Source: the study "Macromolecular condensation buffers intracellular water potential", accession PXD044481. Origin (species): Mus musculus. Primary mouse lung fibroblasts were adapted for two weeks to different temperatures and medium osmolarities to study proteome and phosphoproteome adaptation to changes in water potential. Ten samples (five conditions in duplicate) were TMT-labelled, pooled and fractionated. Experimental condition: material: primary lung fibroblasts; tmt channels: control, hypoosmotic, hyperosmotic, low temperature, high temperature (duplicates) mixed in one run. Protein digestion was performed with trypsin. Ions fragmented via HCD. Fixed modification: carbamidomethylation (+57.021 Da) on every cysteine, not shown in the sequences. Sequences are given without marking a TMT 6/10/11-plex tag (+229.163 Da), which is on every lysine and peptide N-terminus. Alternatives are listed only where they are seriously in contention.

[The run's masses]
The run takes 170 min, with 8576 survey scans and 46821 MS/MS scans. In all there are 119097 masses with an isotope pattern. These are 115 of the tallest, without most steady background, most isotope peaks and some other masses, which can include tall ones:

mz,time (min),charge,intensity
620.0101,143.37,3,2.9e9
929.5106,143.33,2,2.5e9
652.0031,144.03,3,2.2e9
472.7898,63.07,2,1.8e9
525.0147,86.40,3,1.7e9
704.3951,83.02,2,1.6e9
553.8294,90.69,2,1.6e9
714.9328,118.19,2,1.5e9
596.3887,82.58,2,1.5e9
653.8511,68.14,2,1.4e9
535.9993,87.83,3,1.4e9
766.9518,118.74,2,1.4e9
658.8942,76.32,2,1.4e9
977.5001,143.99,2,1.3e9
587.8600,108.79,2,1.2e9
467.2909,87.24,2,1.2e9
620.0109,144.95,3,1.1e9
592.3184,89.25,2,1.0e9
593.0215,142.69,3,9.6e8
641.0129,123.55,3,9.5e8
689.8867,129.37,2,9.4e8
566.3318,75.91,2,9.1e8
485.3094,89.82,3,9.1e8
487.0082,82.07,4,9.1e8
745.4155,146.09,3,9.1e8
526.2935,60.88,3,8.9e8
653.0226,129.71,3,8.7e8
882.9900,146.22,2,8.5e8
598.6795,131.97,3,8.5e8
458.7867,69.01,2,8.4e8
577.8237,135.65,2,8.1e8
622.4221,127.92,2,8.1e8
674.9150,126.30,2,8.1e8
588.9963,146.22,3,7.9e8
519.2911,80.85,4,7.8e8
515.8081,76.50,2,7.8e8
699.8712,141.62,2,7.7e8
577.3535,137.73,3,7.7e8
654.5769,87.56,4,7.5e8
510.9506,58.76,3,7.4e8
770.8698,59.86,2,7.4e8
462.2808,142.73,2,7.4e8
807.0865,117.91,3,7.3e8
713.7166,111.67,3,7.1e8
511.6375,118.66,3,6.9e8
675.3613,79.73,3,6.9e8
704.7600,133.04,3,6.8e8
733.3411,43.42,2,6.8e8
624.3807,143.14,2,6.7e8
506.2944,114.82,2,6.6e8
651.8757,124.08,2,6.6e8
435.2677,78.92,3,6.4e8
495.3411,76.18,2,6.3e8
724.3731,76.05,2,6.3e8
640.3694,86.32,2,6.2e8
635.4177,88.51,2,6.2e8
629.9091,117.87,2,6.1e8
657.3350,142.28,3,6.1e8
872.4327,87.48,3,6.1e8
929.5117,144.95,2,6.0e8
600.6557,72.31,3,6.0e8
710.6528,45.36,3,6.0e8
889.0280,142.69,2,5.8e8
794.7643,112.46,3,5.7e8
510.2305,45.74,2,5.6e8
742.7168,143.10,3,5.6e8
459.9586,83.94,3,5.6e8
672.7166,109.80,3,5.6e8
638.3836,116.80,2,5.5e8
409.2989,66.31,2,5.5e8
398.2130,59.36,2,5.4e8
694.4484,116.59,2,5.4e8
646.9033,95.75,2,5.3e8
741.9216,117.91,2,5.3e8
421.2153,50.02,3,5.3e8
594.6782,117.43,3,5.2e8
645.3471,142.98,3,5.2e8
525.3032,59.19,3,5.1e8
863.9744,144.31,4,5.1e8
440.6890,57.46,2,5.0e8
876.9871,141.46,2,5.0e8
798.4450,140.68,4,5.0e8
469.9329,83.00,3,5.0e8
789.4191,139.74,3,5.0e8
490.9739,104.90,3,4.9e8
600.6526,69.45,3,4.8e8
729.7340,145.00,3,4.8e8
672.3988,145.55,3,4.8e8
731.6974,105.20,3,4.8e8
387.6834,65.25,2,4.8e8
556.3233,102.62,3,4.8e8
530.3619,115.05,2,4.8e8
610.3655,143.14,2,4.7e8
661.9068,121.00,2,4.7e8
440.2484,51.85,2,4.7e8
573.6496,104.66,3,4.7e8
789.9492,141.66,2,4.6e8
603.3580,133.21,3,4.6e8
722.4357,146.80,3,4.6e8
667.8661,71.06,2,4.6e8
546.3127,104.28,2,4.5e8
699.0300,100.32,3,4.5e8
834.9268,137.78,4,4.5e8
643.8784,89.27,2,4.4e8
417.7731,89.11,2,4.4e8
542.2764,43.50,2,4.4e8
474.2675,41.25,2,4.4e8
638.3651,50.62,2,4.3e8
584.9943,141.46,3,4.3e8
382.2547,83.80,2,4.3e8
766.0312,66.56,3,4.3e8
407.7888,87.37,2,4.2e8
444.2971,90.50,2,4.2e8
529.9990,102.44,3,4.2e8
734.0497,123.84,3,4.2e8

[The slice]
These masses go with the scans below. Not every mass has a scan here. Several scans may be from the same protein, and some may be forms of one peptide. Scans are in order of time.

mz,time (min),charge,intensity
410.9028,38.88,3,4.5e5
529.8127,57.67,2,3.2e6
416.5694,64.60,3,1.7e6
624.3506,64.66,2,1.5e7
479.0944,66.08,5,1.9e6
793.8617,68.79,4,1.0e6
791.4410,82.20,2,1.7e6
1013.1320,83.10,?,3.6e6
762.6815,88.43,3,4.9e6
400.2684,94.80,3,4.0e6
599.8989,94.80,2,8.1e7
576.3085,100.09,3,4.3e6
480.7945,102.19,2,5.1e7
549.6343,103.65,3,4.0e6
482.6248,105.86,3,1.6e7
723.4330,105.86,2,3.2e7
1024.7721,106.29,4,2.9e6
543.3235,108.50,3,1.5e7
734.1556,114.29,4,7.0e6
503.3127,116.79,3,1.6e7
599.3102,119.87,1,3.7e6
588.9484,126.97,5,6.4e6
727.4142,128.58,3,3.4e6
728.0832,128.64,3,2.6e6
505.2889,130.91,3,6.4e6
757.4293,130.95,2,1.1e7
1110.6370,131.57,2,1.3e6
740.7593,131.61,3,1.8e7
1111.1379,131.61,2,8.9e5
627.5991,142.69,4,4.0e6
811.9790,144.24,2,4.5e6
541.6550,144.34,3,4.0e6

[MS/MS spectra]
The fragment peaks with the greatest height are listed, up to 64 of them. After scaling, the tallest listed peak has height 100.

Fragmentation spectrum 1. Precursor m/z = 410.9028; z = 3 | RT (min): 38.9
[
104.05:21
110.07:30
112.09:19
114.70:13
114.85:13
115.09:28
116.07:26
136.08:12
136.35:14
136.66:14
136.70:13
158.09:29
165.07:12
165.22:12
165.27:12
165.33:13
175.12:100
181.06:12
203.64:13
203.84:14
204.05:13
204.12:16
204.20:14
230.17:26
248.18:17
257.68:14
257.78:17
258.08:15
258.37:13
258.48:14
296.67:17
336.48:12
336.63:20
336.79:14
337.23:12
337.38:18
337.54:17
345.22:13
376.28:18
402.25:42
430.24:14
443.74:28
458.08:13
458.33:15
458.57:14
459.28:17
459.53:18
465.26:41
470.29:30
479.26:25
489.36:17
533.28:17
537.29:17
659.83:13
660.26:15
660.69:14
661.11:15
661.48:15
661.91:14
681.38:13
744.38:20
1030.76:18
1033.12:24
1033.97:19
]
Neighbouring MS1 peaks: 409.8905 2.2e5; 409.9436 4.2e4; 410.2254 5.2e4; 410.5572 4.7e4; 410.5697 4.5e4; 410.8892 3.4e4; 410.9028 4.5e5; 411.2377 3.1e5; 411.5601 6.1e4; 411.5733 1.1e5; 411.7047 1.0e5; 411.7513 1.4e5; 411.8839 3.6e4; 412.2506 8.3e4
What each peak is: y1 at 175.12 | y4 at 402.25 | b2-NH3 at 470.29 | y1-NH3 at 158.09 | b6²⁺ at 443.74 | whole tag at 230.17 | b7²⁺ at 479.26 | M immonium at 104.05 | y7 at 744.38 | R-NH3 immonium at 112.09 | y5 at 533.28 | b4-NH3 at 681.38 | y3 at 345.22
Proposed sequence: TRPNMGAVR
Confidence: near certain, 99%

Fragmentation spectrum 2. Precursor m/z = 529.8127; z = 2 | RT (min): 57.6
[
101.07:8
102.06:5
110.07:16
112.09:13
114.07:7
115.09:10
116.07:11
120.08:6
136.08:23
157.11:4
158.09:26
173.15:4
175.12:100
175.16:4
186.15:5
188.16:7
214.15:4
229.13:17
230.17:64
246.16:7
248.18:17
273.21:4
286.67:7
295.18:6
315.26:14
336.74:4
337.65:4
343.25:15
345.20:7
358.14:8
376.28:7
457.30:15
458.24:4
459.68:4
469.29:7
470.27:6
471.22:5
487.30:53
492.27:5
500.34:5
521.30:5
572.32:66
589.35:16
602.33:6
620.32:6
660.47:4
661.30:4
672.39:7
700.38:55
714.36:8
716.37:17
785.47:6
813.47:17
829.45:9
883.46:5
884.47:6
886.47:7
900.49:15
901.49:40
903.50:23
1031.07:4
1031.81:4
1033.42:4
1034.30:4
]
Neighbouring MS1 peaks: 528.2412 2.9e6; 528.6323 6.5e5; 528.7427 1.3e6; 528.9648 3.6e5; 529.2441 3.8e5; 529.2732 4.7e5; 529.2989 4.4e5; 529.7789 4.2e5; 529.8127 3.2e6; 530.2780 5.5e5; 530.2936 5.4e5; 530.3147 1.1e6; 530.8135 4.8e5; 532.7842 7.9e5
What each peak is: y1 at 175.12 | b3 at 572.32 | whole tag at 230.17 | b4 at 700.38 | y4 at 487.30 | y1-NH3 at 158.09 | b5 at 813.47 | y6 at 716.37 | y2-NH3 at 229.13 | b1 at 343.25 | b2 at 457.30 | a1 at 315.26 | R-NH3 immonium at 112.09 | int(NDQ) at 358.14 | Q immonium at 101.07 | y4-H2O at 469.29 | a4 at 672.39 | y2 at 246.16 | y4-NH3 at 470.27 | a5 at 785.47 | y5 at 602.33 | int(NDQL) at 471.22 | prec-NH3²⁺ at 521.30 | y1-H2O at 157.11
Proposed sequence: INDQLAR
Confidence: near certain, 99%

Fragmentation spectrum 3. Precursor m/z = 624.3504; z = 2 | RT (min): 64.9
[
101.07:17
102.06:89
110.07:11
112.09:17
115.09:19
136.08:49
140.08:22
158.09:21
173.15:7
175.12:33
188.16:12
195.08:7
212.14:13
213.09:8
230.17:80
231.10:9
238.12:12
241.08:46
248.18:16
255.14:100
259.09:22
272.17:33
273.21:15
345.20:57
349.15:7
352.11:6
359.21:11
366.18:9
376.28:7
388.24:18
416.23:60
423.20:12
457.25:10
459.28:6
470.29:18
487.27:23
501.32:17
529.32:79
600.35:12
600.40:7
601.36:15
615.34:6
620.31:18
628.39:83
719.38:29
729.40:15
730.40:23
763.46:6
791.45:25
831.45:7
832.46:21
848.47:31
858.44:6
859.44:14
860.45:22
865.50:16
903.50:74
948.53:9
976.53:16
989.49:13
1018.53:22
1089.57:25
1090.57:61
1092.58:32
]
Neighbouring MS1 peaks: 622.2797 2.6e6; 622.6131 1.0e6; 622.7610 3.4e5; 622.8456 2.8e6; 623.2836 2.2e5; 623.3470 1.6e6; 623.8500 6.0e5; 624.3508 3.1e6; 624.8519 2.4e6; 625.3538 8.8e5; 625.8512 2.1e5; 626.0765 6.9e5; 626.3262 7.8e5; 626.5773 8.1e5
What each peak is: y2-NH3 at 255.14 | b4 at 628.39 | whole tag at 230.17 | b3 at 529.32 | y8 at 903.50 | b2 at 416.23 | b1 at 345.20 | Y immonium at 136.08 | y2 at 272.17 | y1 at 175.12 | b6 at 848.47 | y6 at 719.38 | b5 at 791.45 | y7 at 832.46 | y1-NH3 at 158.09 | y5 at 620.31 | a2 at 388.24 | R-NH3 immonium at 112.09 | a3 at 501.32 | Q immonium at 101.07 | b7 at 976.53 | y4 at 457.25 | a7 at 948.53 | int(YGQ) at 349.15 | a5 at 763.46 | prec-H2O²⁺ at 615.34
Proposed sequence: DAIVYGQPR
Confidence: near certain, 99%

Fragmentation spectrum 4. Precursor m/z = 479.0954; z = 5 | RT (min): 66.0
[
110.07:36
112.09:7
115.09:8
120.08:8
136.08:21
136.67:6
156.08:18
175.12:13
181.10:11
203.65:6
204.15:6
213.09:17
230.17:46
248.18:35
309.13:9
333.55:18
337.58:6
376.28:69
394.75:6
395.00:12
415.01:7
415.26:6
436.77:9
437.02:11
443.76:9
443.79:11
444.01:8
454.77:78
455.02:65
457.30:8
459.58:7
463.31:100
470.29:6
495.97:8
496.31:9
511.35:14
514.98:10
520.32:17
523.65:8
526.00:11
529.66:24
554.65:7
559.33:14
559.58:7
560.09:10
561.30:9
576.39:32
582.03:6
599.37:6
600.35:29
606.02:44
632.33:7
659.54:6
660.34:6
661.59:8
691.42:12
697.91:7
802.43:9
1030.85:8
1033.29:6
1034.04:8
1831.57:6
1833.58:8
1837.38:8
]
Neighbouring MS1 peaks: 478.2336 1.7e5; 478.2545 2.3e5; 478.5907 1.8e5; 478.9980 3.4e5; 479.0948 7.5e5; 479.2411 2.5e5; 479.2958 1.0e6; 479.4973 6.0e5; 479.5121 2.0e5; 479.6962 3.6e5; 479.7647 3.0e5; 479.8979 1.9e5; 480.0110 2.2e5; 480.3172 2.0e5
What each peak is: y2 at 463.31 | y1 at 376.28 | whole tag at 230.17 | b13³⁺ at 606.02 | y3 at 576.39 | y9²⁺ at 600.35 | b5³⁺ at 333.55 | y4 at 691.42 | R-NH3 immonium at 112.09
Proposed sequence: KGPTRPPRPGTPDLSK
Confidence: very likely, 90%

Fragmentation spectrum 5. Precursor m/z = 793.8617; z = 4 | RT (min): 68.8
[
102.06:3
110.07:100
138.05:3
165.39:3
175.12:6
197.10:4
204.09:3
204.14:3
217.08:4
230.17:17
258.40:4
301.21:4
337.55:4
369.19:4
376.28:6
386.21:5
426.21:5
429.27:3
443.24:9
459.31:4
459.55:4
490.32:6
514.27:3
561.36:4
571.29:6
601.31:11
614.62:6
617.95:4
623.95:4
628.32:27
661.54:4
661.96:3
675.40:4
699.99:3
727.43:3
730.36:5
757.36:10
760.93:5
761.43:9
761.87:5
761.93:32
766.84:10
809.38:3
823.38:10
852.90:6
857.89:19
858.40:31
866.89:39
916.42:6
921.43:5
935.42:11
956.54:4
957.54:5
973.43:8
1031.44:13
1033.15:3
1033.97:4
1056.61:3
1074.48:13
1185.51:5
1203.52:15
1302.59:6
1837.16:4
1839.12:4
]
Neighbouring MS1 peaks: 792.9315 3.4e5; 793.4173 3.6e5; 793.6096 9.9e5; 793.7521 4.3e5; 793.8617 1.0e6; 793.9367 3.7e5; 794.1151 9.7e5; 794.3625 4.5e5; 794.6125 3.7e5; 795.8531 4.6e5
What each peak is: H immonium at 110.07 | b15²⁺ at 866.89 | y10 at 858.40 | y8 at 628.32 | b15-H2O²⁺ at 857.89 | whole tag at 230.17 | y13 at 1203.52 | b9 at 1031.44 | y12 at 1074.48 | b16²⁺ at 935.42 | b5 at 601.31 | b13²⁺ at 766.84 | b14²⁺ at 823.38 | y9 at 757.36 | y5 at 443.24 | y11 at 973.43 | y1 at 175.12 | b8 at 916.42 | y7 at 571.29 | y14 at 1302.59 | y13-H2O at 1185.51 | y5-NH3 at 426.21 | b6 at 730.36 | y4 at 386.21 | int(SE) at 217.08 | b16³⁺ at 623.95 | b1 at 301.21 | y4-NH3 at 369.19 | E immonium at 102.06 | y6 at 514.27 | b3 at 429.27 | b18³⁺ at 699.99
Proposed sequence: AGAGDEADDERSELSHVETDTEGGAGPGGR selected as M+1
Confidence: near certain, 99%

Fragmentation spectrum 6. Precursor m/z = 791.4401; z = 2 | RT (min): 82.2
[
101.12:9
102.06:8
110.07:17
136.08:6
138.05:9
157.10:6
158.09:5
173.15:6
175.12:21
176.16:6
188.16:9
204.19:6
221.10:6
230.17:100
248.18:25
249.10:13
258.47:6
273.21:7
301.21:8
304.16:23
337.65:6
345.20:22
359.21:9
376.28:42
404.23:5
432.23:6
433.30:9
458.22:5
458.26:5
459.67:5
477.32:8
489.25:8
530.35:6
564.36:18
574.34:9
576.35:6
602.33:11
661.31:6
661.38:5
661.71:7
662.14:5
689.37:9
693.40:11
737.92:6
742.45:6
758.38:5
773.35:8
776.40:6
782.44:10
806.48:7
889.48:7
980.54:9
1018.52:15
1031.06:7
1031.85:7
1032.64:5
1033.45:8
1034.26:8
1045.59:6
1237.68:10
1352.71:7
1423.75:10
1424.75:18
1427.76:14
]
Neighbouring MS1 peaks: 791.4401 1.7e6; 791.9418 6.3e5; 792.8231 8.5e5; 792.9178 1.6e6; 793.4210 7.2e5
What each peak is: whole tag at 230.17 | y1 at 376.28 | b1 at 345.20 | y3 at 564.36 | b8 at 1018.52 | y4 at 693.40 | b4 at 602.33 | prec-H2O²⁺ at 782.44 | y10 at 1237.68 | y7 at 980.54 | b5 at 689.37 | a4 at 574.34 | b3 at 489.25 | y2 at 477.32 | E immonium at 102.06 | b7 at 889.48 | y5 at 806.48 | b2 at 432.23 | b6 at 776.40 | a5 at 661.38 | a2 at 404.23 | b6-H2O at 758.38
Proposed sequence: DSGLSSLESTK
Confidence: near certain, 99%

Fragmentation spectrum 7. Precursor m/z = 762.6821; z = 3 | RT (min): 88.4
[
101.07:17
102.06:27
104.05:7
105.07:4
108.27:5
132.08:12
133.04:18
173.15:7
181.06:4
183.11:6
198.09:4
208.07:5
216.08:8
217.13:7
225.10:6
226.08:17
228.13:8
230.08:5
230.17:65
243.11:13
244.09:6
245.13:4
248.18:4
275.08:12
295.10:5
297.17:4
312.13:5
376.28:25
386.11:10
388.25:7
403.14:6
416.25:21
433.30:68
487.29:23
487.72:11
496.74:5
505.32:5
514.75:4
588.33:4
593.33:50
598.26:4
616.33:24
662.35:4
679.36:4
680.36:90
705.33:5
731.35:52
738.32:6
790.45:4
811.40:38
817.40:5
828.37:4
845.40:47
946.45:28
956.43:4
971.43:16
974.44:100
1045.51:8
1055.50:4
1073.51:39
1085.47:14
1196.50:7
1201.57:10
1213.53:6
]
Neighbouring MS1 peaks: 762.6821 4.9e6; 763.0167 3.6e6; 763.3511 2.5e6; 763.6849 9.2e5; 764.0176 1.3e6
What each peak is: b6 at 974.44 | y4 at 680.36 | y2 at 433.30 | whole tag at 230.17 | b4 at 731.35 | y3 at 593.33 | b5 at 845.40 | b7 at 1073.51 | y5 at 811.40 | a6 at 946.45 | E immonium at 102.06 | y1 at 376.28 | b3 at 616.33 | b2 at 487.29 | b1 at 416.25 | C(cam) immonium at 133.04 | Q immonium at 101.07 | int(NE-H2O) at 226.08 | y6 at 971.43 | y7 at 1085.47 | int(QN) at 243.11 | int(NC) at 275.08 | b8 at 1201.57 | a7 at 1045.51 | int(VQ) at 228.13 | M immonium at 104.05 | y8-NH3 at 1196.50 | a1 at 388.25 | int(NE) at 244.09 | int(QNC) at 403.14 | y8 at 1213.53 | int(DN) at 230.08 | a5 at 817.40 | y4-H2O at 662.35 | y8-H2O²⁺ at 598.26 | a3 at 588.33 | b6-H2O at 956.43 | b5-NH3 at 828.37 | b7-H2O at 1055.50 | y3²⁺ at 297.17
Proposed sequence: WAEDNEVQNCMSCGK
Confidence: near certain, 99%

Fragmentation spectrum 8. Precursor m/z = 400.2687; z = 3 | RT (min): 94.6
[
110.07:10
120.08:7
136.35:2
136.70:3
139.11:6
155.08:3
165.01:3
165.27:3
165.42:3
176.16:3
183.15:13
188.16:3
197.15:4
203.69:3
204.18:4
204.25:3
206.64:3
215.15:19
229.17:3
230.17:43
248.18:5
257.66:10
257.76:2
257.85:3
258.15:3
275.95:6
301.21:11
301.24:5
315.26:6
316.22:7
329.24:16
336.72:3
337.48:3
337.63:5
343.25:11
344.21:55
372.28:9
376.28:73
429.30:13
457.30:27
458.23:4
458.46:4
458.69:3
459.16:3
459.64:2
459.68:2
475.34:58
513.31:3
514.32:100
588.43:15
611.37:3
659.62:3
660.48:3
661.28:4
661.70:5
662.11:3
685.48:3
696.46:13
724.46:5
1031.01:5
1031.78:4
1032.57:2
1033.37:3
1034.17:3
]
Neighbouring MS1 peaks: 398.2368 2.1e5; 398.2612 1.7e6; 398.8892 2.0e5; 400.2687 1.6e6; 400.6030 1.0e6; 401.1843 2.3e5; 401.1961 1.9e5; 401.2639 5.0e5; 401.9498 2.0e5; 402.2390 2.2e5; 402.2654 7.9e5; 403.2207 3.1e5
What each peak is: b3 at 514.32 | y1 at 376.28 | y2 at 475.34 | b1 at 344.21 | whole tag at 230.17 | b2 at 457.30 | y3 at 588.43 | a2 at 429.30 | a5 at 696.46 | a1 at 316.22 | b5 at 724.46 | y4³⁺ at 229.17 | int(GP) at 155.08 | y4 at 685.48 | b4 at 611.37
Proposed sequence: NIGPLVK
Confidence: near certain, 99%

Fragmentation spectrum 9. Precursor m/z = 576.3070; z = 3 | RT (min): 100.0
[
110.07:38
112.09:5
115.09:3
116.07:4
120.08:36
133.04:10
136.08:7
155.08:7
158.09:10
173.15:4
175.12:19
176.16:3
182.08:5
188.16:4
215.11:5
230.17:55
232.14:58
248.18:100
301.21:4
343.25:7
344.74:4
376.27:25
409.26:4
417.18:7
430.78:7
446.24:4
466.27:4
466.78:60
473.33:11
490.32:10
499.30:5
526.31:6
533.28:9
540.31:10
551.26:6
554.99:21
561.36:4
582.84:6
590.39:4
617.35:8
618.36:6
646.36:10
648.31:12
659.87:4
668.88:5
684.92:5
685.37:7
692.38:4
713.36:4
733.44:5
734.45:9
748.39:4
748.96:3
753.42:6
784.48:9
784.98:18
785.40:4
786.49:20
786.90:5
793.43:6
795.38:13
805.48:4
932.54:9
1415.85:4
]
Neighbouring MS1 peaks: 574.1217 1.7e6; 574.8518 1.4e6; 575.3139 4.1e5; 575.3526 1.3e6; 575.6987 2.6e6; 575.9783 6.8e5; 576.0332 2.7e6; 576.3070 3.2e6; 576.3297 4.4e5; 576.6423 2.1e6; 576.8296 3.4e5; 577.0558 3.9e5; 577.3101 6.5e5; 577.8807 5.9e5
What each peak is: -
Proposed sequence: unknown

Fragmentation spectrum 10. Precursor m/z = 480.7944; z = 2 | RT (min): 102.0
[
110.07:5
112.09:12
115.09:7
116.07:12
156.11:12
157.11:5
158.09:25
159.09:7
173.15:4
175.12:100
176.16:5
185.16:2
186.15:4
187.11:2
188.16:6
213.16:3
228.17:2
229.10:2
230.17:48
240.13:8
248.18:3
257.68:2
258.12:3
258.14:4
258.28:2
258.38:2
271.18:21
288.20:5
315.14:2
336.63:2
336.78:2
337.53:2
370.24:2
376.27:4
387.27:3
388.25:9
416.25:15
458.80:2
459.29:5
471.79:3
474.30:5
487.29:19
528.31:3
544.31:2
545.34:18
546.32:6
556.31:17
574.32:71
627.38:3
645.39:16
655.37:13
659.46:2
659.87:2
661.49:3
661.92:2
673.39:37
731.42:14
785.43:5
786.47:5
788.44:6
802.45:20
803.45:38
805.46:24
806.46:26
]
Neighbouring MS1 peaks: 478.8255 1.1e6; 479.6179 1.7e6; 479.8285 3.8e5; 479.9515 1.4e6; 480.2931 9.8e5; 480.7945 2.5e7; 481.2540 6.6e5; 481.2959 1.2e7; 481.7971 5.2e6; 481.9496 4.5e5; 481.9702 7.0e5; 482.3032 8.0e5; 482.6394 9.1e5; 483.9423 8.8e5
What each peak is: -
Proposed sequence: no reliable match

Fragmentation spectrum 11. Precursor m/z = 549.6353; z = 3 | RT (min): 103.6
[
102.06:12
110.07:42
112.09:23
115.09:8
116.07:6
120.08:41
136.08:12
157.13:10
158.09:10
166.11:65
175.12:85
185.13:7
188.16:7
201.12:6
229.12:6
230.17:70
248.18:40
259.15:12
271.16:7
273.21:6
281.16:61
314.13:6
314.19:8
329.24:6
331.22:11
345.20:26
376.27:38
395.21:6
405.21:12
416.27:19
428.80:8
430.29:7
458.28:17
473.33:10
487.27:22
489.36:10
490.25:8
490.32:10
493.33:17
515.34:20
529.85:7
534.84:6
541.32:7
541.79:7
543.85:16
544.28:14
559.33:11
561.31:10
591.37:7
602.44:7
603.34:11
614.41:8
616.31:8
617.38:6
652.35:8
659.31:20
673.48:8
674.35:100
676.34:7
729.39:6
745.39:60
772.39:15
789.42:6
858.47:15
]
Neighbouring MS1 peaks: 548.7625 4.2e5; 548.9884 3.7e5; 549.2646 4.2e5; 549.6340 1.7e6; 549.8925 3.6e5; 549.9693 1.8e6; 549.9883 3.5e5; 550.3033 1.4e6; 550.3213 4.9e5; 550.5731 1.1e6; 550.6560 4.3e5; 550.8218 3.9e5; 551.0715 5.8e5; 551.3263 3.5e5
What each peak is: b4 at 674.35 | y1 at 175.12 | whole tag at 230.17 | y2²⁺ at 166.11 | y4²⁺ at 281.16 | b5 at 745.39 | b1 at 345.20 | R-NH3 immonium at 112.09 | y8²⁺ at 487.27 | y5-NH3 at 659.31 | b2 at 458.28 | y6-NH3 at 772.39 | b6 at 858.47 | y4-NH3 at 544.28 | E immonium at 102.06 | y2 at 331.22 | b3 at 559.33 | int(AL-CO) at 157.13 | y4 at 561.31 | y1-NH3 at 158.09 | y2-NH3 at 314.19 | b3-H2O at 541.32 | y5 at 676.34 | int(AL) at 185.13 | a2 at 430.29 | int(LD-CO) at 201.12 | y6 at 789.42 | int(LD) at 229.12 | y6²⁺ at 395.21
Proposed sequence: DLTDALLDTERR
Confidence: near certain, 99%

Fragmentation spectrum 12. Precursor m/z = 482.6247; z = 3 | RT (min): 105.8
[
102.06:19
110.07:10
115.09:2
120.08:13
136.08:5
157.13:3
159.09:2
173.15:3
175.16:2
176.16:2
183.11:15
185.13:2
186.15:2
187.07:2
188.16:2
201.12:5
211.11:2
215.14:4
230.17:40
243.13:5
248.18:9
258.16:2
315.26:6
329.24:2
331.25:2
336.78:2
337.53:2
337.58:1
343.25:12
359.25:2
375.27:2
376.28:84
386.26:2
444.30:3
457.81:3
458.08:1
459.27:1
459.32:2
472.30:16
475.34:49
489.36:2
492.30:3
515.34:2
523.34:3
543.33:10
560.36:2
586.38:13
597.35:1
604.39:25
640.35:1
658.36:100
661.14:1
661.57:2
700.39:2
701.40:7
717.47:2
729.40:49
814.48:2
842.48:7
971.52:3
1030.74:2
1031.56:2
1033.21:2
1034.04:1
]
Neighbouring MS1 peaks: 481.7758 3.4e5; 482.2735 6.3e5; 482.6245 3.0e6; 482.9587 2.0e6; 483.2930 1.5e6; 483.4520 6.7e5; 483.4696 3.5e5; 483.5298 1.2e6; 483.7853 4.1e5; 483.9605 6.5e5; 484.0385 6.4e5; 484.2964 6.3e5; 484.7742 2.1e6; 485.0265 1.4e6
What each peak is: b4 at 658.36 | y1 at 376.28 | b5 at 729.40 | y2 at 475.34 | whole tag at 230.17 | y3 at 604.39 | E immonium at 102.06 | b2 at 472.30 | y3-H2O at 586.38 | b1 at 343.25 | b3 at 543.33 | a5 at 701.40 | b6 at 842.48 | a1 at 315.26 | int(LE) at 243.13 | int(LE-CO) at 215.14 | int(AL-CO) at 157.13 | a2 at 444.30 | b7 at 971.52 | a6 at 814.48 | int(AD) at 187.07 | y1-NH3 at 359.25 | int(AL) at 185.13 | y4 at 717.47 | a3 at 515.34 | b4-H2O at 640.35
Proposed sequence: LEADALEVK
Confidence: near certain, 99%

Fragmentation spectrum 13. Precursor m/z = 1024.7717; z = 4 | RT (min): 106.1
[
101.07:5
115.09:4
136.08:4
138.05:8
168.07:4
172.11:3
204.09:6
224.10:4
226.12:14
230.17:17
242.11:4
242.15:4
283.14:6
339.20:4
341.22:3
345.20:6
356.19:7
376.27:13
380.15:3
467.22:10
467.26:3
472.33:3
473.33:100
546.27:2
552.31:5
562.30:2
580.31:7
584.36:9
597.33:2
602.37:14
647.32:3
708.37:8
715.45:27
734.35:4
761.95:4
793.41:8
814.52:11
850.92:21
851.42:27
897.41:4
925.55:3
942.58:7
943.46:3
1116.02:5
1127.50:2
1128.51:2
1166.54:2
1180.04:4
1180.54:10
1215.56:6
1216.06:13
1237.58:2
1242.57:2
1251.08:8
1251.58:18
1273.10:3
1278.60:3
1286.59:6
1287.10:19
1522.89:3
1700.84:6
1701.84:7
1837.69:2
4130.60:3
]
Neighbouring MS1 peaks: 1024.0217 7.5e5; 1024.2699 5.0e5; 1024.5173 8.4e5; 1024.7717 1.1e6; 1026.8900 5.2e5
What each peak is: y2 at 473.33 | y4 at 715.45 | b11²⁺ isotope at 851.42 | b11²⁺ at 850.92 | b20²⁺ isotope at 1287.10 | b19²⁺ isotope at 1251.58 | whole tag at 230.17 | int(PQ) at 226.12 | y3 at 602.37 | b18²⁺ isotope at 1216.06 | y1 at 376.27 | y5 at 814.52 | int(PSGPQ) at 467.22 | b17²⁺ isotope at 1180.54 | y3-H2O at 584.36 | b19²⁺ at 1251.08 | b10²⁺ at 793.41 | int(PSGPQL) at 580.31 | b11 isotope at 1701.84 | y6 at 942.58 | b20²⁺ at 1286.59 | b1 at 345.20 | b11 at 1700.84 | int(GPQ) at 283.14 | b18²⁺ at 1215.56 | Q immonium at 101.07 | int(PSG-H2O) at 224.10 | b5 at 734.35 | int(PQL) at 339.20 | Y immonium at 136.08 | b6 at 897.41 | b17²⁺ at 1180.04 | int(PSG) at 242.11 | int(QL) at 242.15 | int(PQLQ) at 467.26 | b4 at 647.32 | y6-NH3 at 925.55 | int(LQV) at 341.22 | b8 isotope at 1128.51 | b3 at 546.27 | b8 at 1127.50 | b19-NH3²⁺ at 1242.57
Proposed sequence: DSNTSYTETKDPSCGQEAAAPSGPQLQVLEPK selected as M+3
Confidence: very likely, 85%
Alternatives: DSNTSYTETKDPSCGQEAAAPSGPQ(deam)LQVLEPK selected as M+2 [long shot, 15%]

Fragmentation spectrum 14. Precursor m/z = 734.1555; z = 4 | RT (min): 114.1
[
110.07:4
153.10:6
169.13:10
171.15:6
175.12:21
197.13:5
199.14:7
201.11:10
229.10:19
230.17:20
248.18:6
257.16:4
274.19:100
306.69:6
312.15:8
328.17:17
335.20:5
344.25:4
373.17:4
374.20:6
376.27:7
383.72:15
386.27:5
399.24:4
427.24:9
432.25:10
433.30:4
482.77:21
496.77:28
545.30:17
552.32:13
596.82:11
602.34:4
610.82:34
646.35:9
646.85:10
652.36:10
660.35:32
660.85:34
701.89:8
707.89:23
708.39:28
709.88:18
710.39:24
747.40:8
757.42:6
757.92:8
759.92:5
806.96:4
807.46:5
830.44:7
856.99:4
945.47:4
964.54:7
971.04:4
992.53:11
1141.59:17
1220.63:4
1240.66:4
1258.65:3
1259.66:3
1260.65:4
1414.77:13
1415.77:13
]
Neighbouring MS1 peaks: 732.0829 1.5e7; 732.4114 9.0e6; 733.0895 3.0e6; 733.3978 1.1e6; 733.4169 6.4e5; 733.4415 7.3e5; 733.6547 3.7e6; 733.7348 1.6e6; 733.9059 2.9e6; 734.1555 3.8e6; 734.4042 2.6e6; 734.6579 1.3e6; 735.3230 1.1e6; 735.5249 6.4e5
What each peak is: y2 at 274.19 | b9²⁺ at 610.82 | b10²⁺ isotope at 660.85 | b10²⁺ at 660.35 | y10²⁺ isotope at 708.39 | b7²⁺ at 496.77 | b11²⁺ isotope at 710.39 | y10²⁺ at 707.89 | y1 at 175.12 | whole tag at 230.17 | int(PM) at 229.10 | b11²⁺ at 709.88 | int(PMV) at 328.17 | b8²⁺ at 545.30 | b5²⁺ at 383.72 | y10 isotope at 1415.77 | y7²⁺ at 552.32 | y10 at 1414.77 | b7 at 992.53 | int(VP-CO) at 169.13 | b6²⁺ at 432.25 | int(PM-CO) at 201.11 | b4-NH3 at 652.36 | int(PMVV) at 427.24 | int(PVD) at 312.15 | y11²⁺ isotope at 757.92 | int(VV) at 199.14 | a7 at 964.54 | b3²⁺ at 306.69 | int(VV-CO) at 171.15 | y11²⁺ at 757.42 | b4²⁺ at 335.20 | int(VP) at 197.13 | y12²⁺ isotope at 807.46 | b1 at 386.27 | y2-NH3 at 257.16 | y12²⁺ at 806.96 | b9 at 1220.63 | int(KED) at 602.34
Proposed sequence: RPEGPPEPMVVVPVDVEKEDVR selected as M+2
Confidence: near certain, 99%

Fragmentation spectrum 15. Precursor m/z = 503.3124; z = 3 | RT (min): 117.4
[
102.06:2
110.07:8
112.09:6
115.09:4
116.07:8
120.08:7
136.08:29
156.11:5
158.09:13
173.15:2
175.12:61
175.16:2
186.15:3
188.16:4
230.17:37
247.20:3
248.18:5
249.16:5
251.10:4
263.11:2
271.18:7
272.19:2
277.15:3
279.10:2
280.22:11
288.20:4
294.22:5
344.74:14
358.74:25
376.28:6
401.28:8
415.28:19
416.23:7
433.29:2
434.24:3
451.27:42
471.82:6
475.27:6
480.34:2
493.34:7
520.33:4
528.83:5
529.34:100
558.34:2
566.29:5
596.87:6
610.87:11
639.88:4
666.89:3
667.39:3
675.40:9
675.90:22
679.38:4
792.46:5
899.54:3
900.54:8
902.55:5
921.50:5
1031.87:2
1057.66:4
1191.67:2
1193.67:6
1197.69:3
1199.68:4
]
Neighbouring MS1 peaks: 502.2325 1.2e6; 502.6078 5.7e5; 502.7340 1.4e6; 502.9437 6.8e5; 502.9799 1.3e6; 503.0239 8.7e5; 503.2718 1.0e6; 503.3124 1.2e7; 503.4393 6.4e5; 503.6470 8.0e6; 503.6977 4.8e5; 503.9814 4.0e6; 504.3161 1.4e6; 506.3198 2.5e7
What each peak is: b5²⁺ at 529.34 | y1 at 175.12 | y3 at 451.27 | whole tag at 230.17 | Y immonium at 136.08 | b2²⁺ at 358.74 | b3²⁺ at 415.28 | y1-NH3 at 158.09 | b6²⁺ at 610.87 | y2-NH3 at 271.18 | b4²⁺ at 471.82 | R-NH3 immonium at 112.09 | y6 at 792.46 | y7 at 921.50 | y4 at 566.29 | int(YL-CO) at 249.16 | b1²⁺ at 294.22 | y5 at 679.38 | y2 at 288.20 | b5 at 1057.66 | int(DY-CO) at 251.10 | b5-H2O²⁺ at 520.33 | int(YL) at 277.15 | y3-NH3 at 434.24 | E immonium at 102.06 | int(DY) at 279.10
Proposed sequence: KELIDYLR
Confidence: near certain, 99%

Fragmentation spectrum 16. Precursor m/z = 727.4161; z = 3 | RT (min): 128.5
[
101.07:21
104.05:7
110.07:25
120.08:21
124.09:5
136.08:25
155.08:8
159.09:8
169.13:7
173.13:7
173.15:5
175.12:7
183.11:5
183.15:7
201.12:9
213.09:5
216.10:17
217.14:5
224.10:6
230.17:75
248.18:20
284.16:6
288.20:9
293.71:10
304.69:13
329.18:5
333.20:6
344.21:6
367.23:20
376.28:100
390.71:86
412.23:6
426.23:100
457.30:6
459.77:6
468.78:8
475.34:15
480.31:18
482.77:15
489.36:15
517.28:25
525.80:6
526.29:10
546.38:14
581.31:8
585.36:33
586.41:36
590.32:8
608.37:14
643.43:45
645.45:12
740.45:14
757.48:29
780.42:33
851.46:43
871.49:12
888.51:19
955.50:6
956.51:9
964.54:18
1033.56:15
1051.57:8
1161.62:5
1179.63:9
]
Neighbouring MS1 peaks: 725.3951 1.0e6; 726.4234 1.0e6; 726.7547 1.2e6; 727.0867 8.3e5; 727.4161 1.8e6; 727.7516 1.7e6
What each peak is: b6²⁺ at 426.23 | y1 at 376.28 | b5²⁺ at 390.71 | whole tag at 230.17 | y4 at 643.43 | b6 at 851.46 | y3 at 586.41 | b5 at 780.42 | y5 at 757.48 | b8-H2O²⁺ at 517.28 | H immonium at 110.07 | Q immonium at 101.07 | b1 at 367.23 | y6 at 888.51 | b2 at 480.31 | b7 at 964.54 | int(SQ) at 216.10 | y2 at 489.36 | b7²⁺ at 482.77 | b8-H2O at 1033.56 | y5-NH3 at 740.45 | b3 at 608.37 | b3²⁺ at 304.69 | y6-NH3 at 871.49 | b8²⁺ at 526.29 | y3²⁺ at 293.71 | b9 at 1179.63 | int(LS) at 201.12 | int(GP) at 155.08 | b9-H2O²⁺ at 581.31 | b9²⁺ at 590.32 | b8 at 1051.57 | M immonium at 104.05 | int(LS-CO) at 173.13 | b4²⁺ at 333.20 | int(LS-H2O) at 183.11 | b9-H2O at 1161.62 | int(LSQ) at 329.18
Proposed sequence: HLQGDALSQLMNGPIK
Confidence: near certain, 99%

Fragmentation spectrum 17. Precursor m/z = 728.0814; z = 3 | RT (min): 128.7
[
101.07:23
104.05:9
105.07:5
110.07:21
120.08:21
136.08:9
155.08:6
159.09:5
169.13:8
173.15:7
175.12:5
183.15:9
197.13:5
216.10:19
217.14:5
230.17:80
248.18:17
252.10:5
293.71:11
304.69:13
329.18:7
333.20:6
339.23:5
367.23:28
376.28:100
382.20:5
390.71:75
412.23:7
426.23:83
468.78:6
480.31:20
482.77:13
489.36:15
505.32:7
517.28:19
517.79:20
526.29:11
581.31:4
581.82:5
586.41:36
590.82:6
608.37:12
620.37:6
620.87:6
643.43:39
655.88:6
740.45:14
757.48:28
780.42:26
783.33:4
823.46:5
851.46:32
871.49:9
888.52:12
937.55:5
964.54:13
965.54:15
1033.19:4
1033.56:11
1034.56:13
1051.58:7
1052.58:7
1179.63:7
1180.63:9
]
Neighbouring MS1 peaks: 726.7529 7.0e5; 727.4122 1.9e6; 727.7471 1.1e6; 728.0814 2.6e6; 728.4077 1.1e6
What each peak is: y1 at 376.28 | b6²⁺ at 426.23 | whole tag at 230.17 | b5²⁺ at 390.71 | y4 at 643.43 | y3 at 586.41 | b6 at 851.46 | b1 at 367.23 | y5 at 757.48 | b5 at 780.42 | Q immonium at 101.07 | H immonium at 110.07 | b2 at 480.31 | b8-H2O²⁺ isotope at 517.79 | int(SQ) at 216.10 | b8-H2O²⁺ at 517.28 | y2 at 489.36 | b7 isotope at 965.54 | y5-NH3 at 740.45 | b8-H2O isotope at 1034.56 | b3²⁺ at 304.69 | b7 at 964.54 | b7²⁺ at 482.77 | y6 at 888.52 | b3 at 608.37 | b8²⁺ at 526.29 | y3²⁺ at 293.71 | b8-H2O at 1033.56 | y6-NH3 at 871.49 | b9 isotope at 1180.63 | M immonium at 104.05 | int(LSQ) at 329.18 | b8 isotope at 1052.58 | b8 at 1051.58 | b9 at 1179.63 | b4²⁺ at 333.20 | int(GP) at 155.08 | b9-H2O²⁺ isotope at 581.82 | b5-NH3²⁺ at 382.20 | a6 at 823.46 | a1 at 339.23 | b9-H2O²⁺ at 581.31
Proposed sequence: HLQGDALSQLMNGPIK selected as M+2
Confidence: near certain, 99%

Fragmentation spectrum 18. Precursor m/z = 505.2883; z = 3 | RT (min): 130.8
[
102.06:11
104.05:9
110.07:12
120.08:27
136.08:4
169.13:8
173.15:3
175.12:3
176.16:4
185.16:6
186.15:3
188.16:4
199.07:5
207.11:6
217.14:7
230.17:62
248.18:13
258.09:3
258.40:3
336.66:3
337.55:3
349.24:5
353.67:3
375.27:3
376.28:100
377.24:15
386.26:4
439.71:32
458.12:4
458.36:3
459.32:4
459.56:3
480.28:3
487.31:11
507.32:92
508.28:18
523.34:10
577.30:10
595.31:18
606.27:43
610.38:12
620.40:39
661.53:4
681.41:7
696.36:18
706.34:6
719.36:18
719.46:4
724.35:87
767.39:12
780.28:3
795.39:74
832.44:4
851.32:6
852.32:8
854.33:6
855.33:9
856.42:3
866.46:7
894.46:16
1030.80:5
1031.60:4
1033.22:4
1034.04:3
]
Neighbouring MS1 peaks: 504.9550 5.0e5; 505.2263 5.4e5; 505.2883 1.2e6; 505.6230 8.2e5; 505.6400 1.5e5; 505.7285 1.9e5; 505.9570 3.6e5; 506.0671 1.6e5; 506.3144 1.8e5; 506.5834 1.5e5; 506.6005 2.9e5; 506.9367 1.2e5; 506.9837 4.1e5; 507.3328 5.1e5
What each peak is: y1 at 376.28 | y2 at 507.32 | b4 at 724.35 | b5 at 795.39 | whole tag at 230.17 | y3 at 620.40 | F immonium at 120.08 | b3 at 595.31 | a4 at 696.36 | b2 at 508.28 | b6 at 894.46 | b1 at 377.24 | a5 at 767.39 | E immonium at 102.06 | b3-H2O at 577.30 | M immonium at 104.05 | a6 at 866.46 | b4-H2O at 706.34 | a1 at 349.24 | y4 at 719.46 | a2 at 480.28
Proposed sequence: FMSEAVIMK
Confidence: near certain, 99%

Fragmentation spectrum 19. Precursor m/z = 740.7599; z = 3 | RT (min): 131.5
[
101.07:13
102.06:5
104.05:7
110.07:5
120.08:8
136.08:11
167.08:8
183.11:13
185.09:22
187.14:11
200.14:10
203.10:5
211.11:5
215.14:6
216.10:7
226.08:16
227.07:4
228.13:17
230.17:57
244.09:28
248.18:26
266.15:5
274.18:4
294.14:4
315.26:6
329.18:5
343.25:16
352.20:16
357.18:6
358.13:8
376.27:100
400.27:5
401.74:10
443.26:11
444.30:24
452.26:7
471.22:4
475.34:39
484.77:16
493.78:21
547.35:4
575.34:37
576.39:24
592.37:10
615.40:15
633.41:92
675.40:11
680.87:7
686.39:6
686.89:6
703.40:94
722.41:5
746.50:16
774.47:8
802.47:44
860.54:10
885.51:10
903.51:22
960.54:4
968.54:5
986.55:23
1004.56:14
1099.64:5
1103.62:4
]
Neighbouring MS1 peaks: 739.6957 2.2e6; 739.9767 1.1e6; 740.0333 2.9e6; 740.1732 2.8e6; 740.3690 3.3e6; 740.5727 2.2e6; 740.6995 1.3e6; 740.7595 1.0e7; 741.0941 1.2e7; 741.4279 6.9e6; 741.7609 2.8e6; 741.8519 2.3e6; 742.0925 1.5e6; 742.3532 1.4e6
What each peak is: y1 at 376.27 | b4 at 703.40 | y4 at 633.41 | whole tag at 230.17 | b5 at 802.47 | y2 at 475.34 | b3 at 575.34 | int(NE) at 244.09 | y3 at 576.39 | b2 at 444.30 | b7-H2O at 986.55 | int(TT-H2O) at 185.09 | b6 at 903.51 | int(QV) at 228.13 | b1 at 343.25 | int(NE-H2O) at 226.08 | y5 at 746.50 | y4-H2O at 615.40 | b7 at 1004.56 | Q immonium at 101.07 | int(TL-CO) at 187.14 | a4 at 675.40 | int(QV-CO) at 200.14 | y6 at 860.54 | b6-H2O at 885.51 | int(NEN) at 358.13 | a5 at 774.47 | M immonium at 104.05 | int(NE-CO) at 216.10 | int(TL) at 215.14 | a1 at 315.26 | int(LNE) at 357.18 | int(TT) at 203.10 | b8-H2O at 1099.64 | E immonium at 102.06 | int(QVT) at 329.18 | int(LNEN) at 471.22 | a3 at 547.35 | y8 at 1103.62
Proposed sequence: LTMQVTTLNENLGTVK
Confidence: near certain, 99%

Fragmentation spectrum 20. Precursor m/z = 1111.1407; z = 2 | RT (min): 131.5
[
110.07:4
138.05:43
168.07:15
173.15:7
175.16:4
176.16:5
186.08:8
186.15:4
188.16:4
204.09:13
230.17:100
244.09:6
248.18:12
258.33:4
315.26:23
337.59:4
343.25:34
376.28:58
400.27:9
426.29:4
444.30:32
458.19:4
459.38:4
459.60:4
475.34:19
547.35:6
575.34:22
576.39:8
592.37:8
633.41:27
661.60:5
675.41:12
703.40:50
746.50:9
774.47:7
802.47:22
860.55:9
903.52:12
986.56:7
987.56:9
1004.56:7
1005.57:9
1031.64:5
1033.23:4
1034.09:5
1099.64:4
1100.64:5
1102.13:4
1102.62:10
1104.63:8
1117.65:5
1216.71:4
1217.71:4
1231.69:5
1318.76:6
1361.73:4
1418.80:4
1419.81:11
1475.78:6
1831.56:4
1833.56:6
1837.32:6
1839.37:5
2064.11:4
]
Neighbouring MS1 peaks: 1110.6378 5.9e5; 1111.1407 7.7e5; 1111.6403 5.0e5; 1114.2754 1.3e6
What each peak is: whole tag at 230.17 | y1 at 376.28 | b4 at 703.40 | b1 at 343.25 | b2 at 444.30 | y4 at 633.41 | a1 at 315.26 | b5 at 802.47 | b3 at 575.34 | y2 at 475.34 | b6 at 903.52 | a4 at 675.41 | y11 isotope at 1419.81 | prec-NH3²⁺ isotope at 1102.62 | y5 at 746.50 | b7 isotope at 1005.57 | b7-H2O isotope at 987.56 | y6 at 860.55 | y3 at 576.39 | b7-H2O at 986.56 | b7 at 1004.56 | a5 at 774.47 | a3 at 547.35 | int(NE) at 244.09 | b8 at 1117.65 | b8-H2O isotope at 1100.64 | b9 at 1231.69 | y11 at 1418.80 | y9 isotope at 1217.71 | b2-H2O at 426.29 | b8-H2O at 1099.64 | prec-NH3²⁺ at 1102.13 | y9 at 1216.71
Proposed sequence: LTMQVTTLNENLGTVK selected as M+1
Confidence: near certain, 98%

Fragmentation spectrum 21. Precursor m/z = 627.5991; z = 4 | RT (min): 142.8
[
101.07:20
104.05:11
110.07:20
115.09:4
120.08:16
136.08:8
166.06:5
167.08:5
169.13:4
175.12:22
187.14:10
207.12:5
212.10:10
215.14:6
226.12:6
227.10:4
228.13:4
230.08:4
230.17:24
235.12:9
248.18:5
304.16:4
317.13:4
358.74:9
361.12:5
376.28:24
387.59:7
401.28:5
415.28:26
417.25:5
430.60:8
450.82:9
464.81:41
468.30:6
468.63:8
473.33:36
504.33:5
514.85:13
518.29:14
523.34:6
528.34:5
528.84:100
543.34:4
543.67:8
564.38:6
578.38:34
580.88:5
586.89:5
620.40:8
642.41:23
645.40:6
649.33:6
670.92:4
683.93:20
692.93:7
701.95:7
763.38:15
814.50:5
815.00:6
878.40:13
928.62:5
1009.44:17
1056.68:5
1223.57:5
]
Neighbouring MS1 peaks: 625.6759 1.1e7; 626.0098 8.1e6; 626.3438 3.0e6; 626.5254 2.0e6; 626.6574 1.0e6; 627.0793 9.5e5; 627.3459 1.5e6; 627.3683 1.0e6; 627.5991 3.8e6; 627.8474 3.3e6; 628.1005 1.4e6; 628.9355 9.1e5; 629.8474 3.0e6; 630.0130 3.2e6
What each peak is: b5²⁺ at 528.84 | b4²⁺ at 464.81 | b6²⁺ at 578.38 | b3²⁺ at 415.28 | whole tag at 230.17 | b7²⁺ at 642.41 | y1 at 175.12 | b8-H2O²⁺ at 683.93 | Q immonium at 101.07 | y8 at 1009.44 | y6 at 763.38 | y4 at 518.29 | y7 at 878.40 | M immonium at 104.05 | int(TL-CO) at 187.14 | b2²⁺ at 358.74 | b8²⁺ at 692.93 | y5 at 649.33 | int(TL) at 215.14 | b4 at 928.62 | b5 at 1056.68 | y10 at 1223.57 | y3 at 417.25 | int(MDN) at 361.12 | y2 at 304.16 | int(VQ) at 228.13 | int(DN) at 230.08
Proposed sequence: KELVQVQTLMDNMTLER selected as M+1
Confidence: near certain, 99%

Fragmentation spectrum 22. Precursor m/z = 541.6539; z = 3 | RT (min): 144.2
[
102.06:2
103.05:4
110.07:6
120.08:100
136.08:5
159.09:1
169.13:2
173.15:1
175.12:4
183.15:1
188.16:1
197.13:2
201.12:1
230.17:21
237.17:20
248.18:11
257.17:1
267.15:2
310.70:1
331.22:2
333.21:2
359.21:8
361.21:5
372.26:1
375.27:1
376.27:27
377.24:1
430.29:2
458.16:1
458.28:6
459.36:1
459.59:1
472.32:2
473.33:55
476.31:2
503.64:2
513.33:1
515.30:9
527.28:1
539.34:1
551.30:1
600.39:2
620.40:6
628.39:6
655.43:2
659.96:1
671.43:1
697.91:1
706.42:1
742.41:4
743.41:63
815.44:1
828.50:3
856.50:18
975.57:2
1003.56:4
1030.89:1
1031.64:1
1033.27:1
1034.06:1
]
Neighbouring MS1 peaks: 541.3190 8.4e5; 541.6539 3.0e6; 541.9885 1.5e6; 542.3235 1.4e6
What each peak is: F immonium at 120.08 | b5 at 743.41 | y2 at 473.33 | y1 at 376.27 | whole tag at 230.17 | y2²⁺ at 237.17 | b6 at 856.50 | b3 at 515.30 | b1 at 359.21 | b4 at 628.39 | y3 at 620.40 | b2 at 458.28 | b7 at 1003.56 | a6 at 828.50 | a7 at 975.57 | a1 at 331.22 | a2 at 430.29 | a4 at 600.39 | E immonium at 102.06 | y3²⁺ at 310.70
Proposed sequence: EVGLDLFFPK
Confidence: near certain, 99%

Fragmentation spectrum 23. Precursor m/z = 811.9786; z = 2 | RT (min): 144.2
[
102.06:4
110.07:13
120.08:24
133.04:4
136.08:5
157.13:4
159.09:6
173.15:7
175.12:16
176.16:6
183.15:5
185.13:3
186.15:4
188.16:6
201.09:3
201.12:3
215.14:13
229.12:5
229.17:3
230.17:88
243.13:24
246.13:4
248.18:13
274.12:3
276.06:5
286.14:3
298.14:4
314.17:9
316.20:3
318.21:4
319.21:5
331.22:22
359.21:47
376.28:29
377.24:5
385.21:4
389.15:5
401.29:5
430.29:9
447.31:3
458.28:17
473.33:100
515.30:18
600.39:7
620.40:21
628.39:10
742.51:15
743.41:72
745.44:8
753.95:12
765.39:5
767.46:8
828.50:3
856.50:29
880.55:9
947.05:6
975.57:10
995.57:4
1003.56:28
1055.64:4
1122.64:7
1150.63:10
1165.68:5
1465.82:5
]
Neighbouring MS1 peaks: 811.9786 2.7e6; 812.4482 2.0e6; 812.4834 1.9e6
Same neutral mass as scan 22, at another charge and at about the same time. Recurring here: scan 22's b3, b4, b5, b6, b7, y1, y2 and y3.
What each peak is: y2 at 473.33 | whole tag at 230.17 | b5 at 743.41 | b1 at 359.21 | b6 at 856.50 | y1 at 376.28 | b7 at 1003.56 | F immonium at 120.08 | a1 at 331.22 | y3 at 620.40 | b3 at 515.30 | b2 at 458.28 | a7 at 975.57 | b8 at 1150.63 | b4 at 628.39 | a2 at 430.29 | y5 at 880.55 | y4 at 767.46 | a8 at 1122.64 | a4 at 600.39 | y8 at 1165.68 | int(LD) at 229.12 | y6 at 995.57 | E immonium at 102.06 | int(VGLD) at 385.21 | a6 at 828.50 | int(GLD) at 286.14 | int(LD-CO) at 201.12
Proposed sequence: EVGLDLFFPK
Confidence: near certain, 99%

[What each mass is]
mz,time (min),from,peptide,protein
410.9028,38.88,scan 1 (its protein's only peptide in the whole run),TRPNMGAVR,Setdb1 (rests on one peptide)
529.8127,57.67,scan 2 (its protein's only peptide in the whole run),INDQLAR,Dcp2 (rests on one peptide)
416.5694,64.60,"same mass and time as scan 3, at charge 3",DAIVYGQPR,Sptlc2
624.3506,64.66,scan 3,DAIVYGQPR,Sptlc2
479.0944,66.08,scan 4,KGPTRPPRPGTPDLSK,Wdr7
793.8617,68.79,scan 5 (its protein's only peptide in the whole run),AGAGDEADDERSELSHVETDTEGGAGPGGR selected as M+1,Arhgap23 (rests on one peptide)
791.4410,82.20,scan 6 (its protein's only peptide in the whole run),DSGLSSLESTK,Arhgap23 (rests on one peptide)
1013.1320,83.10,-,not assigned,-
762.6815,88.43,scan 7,WAEDNEVQNCMSCGK,Eea1
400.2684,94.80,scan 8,NIGPLVK,Ndufs1
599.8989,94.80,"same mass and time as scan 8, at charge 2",NIGPLVK,Ndufs1
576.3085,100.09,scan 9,not assigned,-
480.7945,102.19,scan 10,not assigned,-
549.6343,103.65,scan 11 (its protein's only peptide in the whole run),DLTDALLDTERR,Atg2a (rests on one peptide)
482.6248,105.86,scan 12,LEADALEVK,Eea1
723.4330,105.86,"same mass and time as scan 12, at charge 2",LEADALEVK,Eea1
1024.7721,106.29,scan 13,DSNTSYTETKDPSCGQEAAAPSGPQLQVLEPK selected as M+3,Acin1
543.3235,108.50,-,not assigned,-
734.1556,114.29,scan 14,RPEGPPEPMVVVPVDVEKEDVR selected as M+2,Ptk2b
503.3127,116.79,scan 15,KELIDYLR,Sptlc2
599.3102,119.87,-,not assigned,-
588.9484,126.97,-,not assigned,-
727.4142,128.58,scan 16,HLQGDALSQLMNGPIK,Scpep1
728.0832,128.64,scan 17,HLQGDALSQLMNGPIK selected as M+2,Scpep1
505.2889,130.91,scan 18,FMSEAVIMK,Ptk2b
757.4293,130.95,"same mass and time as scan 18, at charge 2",FMSEAVIMK,Ptk2b
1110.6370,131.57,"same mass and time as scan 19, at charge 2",LTMQVTTLNENLGTVK,Eea1
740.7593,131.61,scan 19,LTMQVTTLNENLGTVK,Eea1
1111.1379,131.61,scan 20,LTMQVTTLNENLGTVK selected as M+1,Eea1
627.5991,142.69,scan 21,KELVQVQTLMDNMTLER selected as M+1,Eea1
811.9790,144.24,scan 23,EVGLDLFFPK,Ptk2b
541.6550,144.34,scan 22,EVGLDLFFPK,Ptk2b

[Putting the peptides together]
- Scans 3 and 15: 2 peptides of Serine palmitoyltransferase 2 (Sptlc2, P97363). These scans cover residues 292-300 and 390-397 of its 560 residues.
- Scans 5 and 6: 2 peptides of Rho GTPase-activating protein 23 (Arhgap23, Q69ZH9). These scans cover residues 1260-1289 and 1439-1449 of its 1483 residues.
- Scans 7, 12, 19, 20 and 21: 4 peptides of Early endosome antigen 1 (Eea1, Q8BL66). These scans cover residues 228-244, 735-743, 1239-1254 and 1349-1363 of its 1411 residues.
- Scans 14, 18, 22 and 23: 3 peptides of Protein-tyrosine kinase 2-beta (Ptk2b, Q9QVP9). These scans cover residues 18-39, 207-216 and 471-479 of its 1009 residues.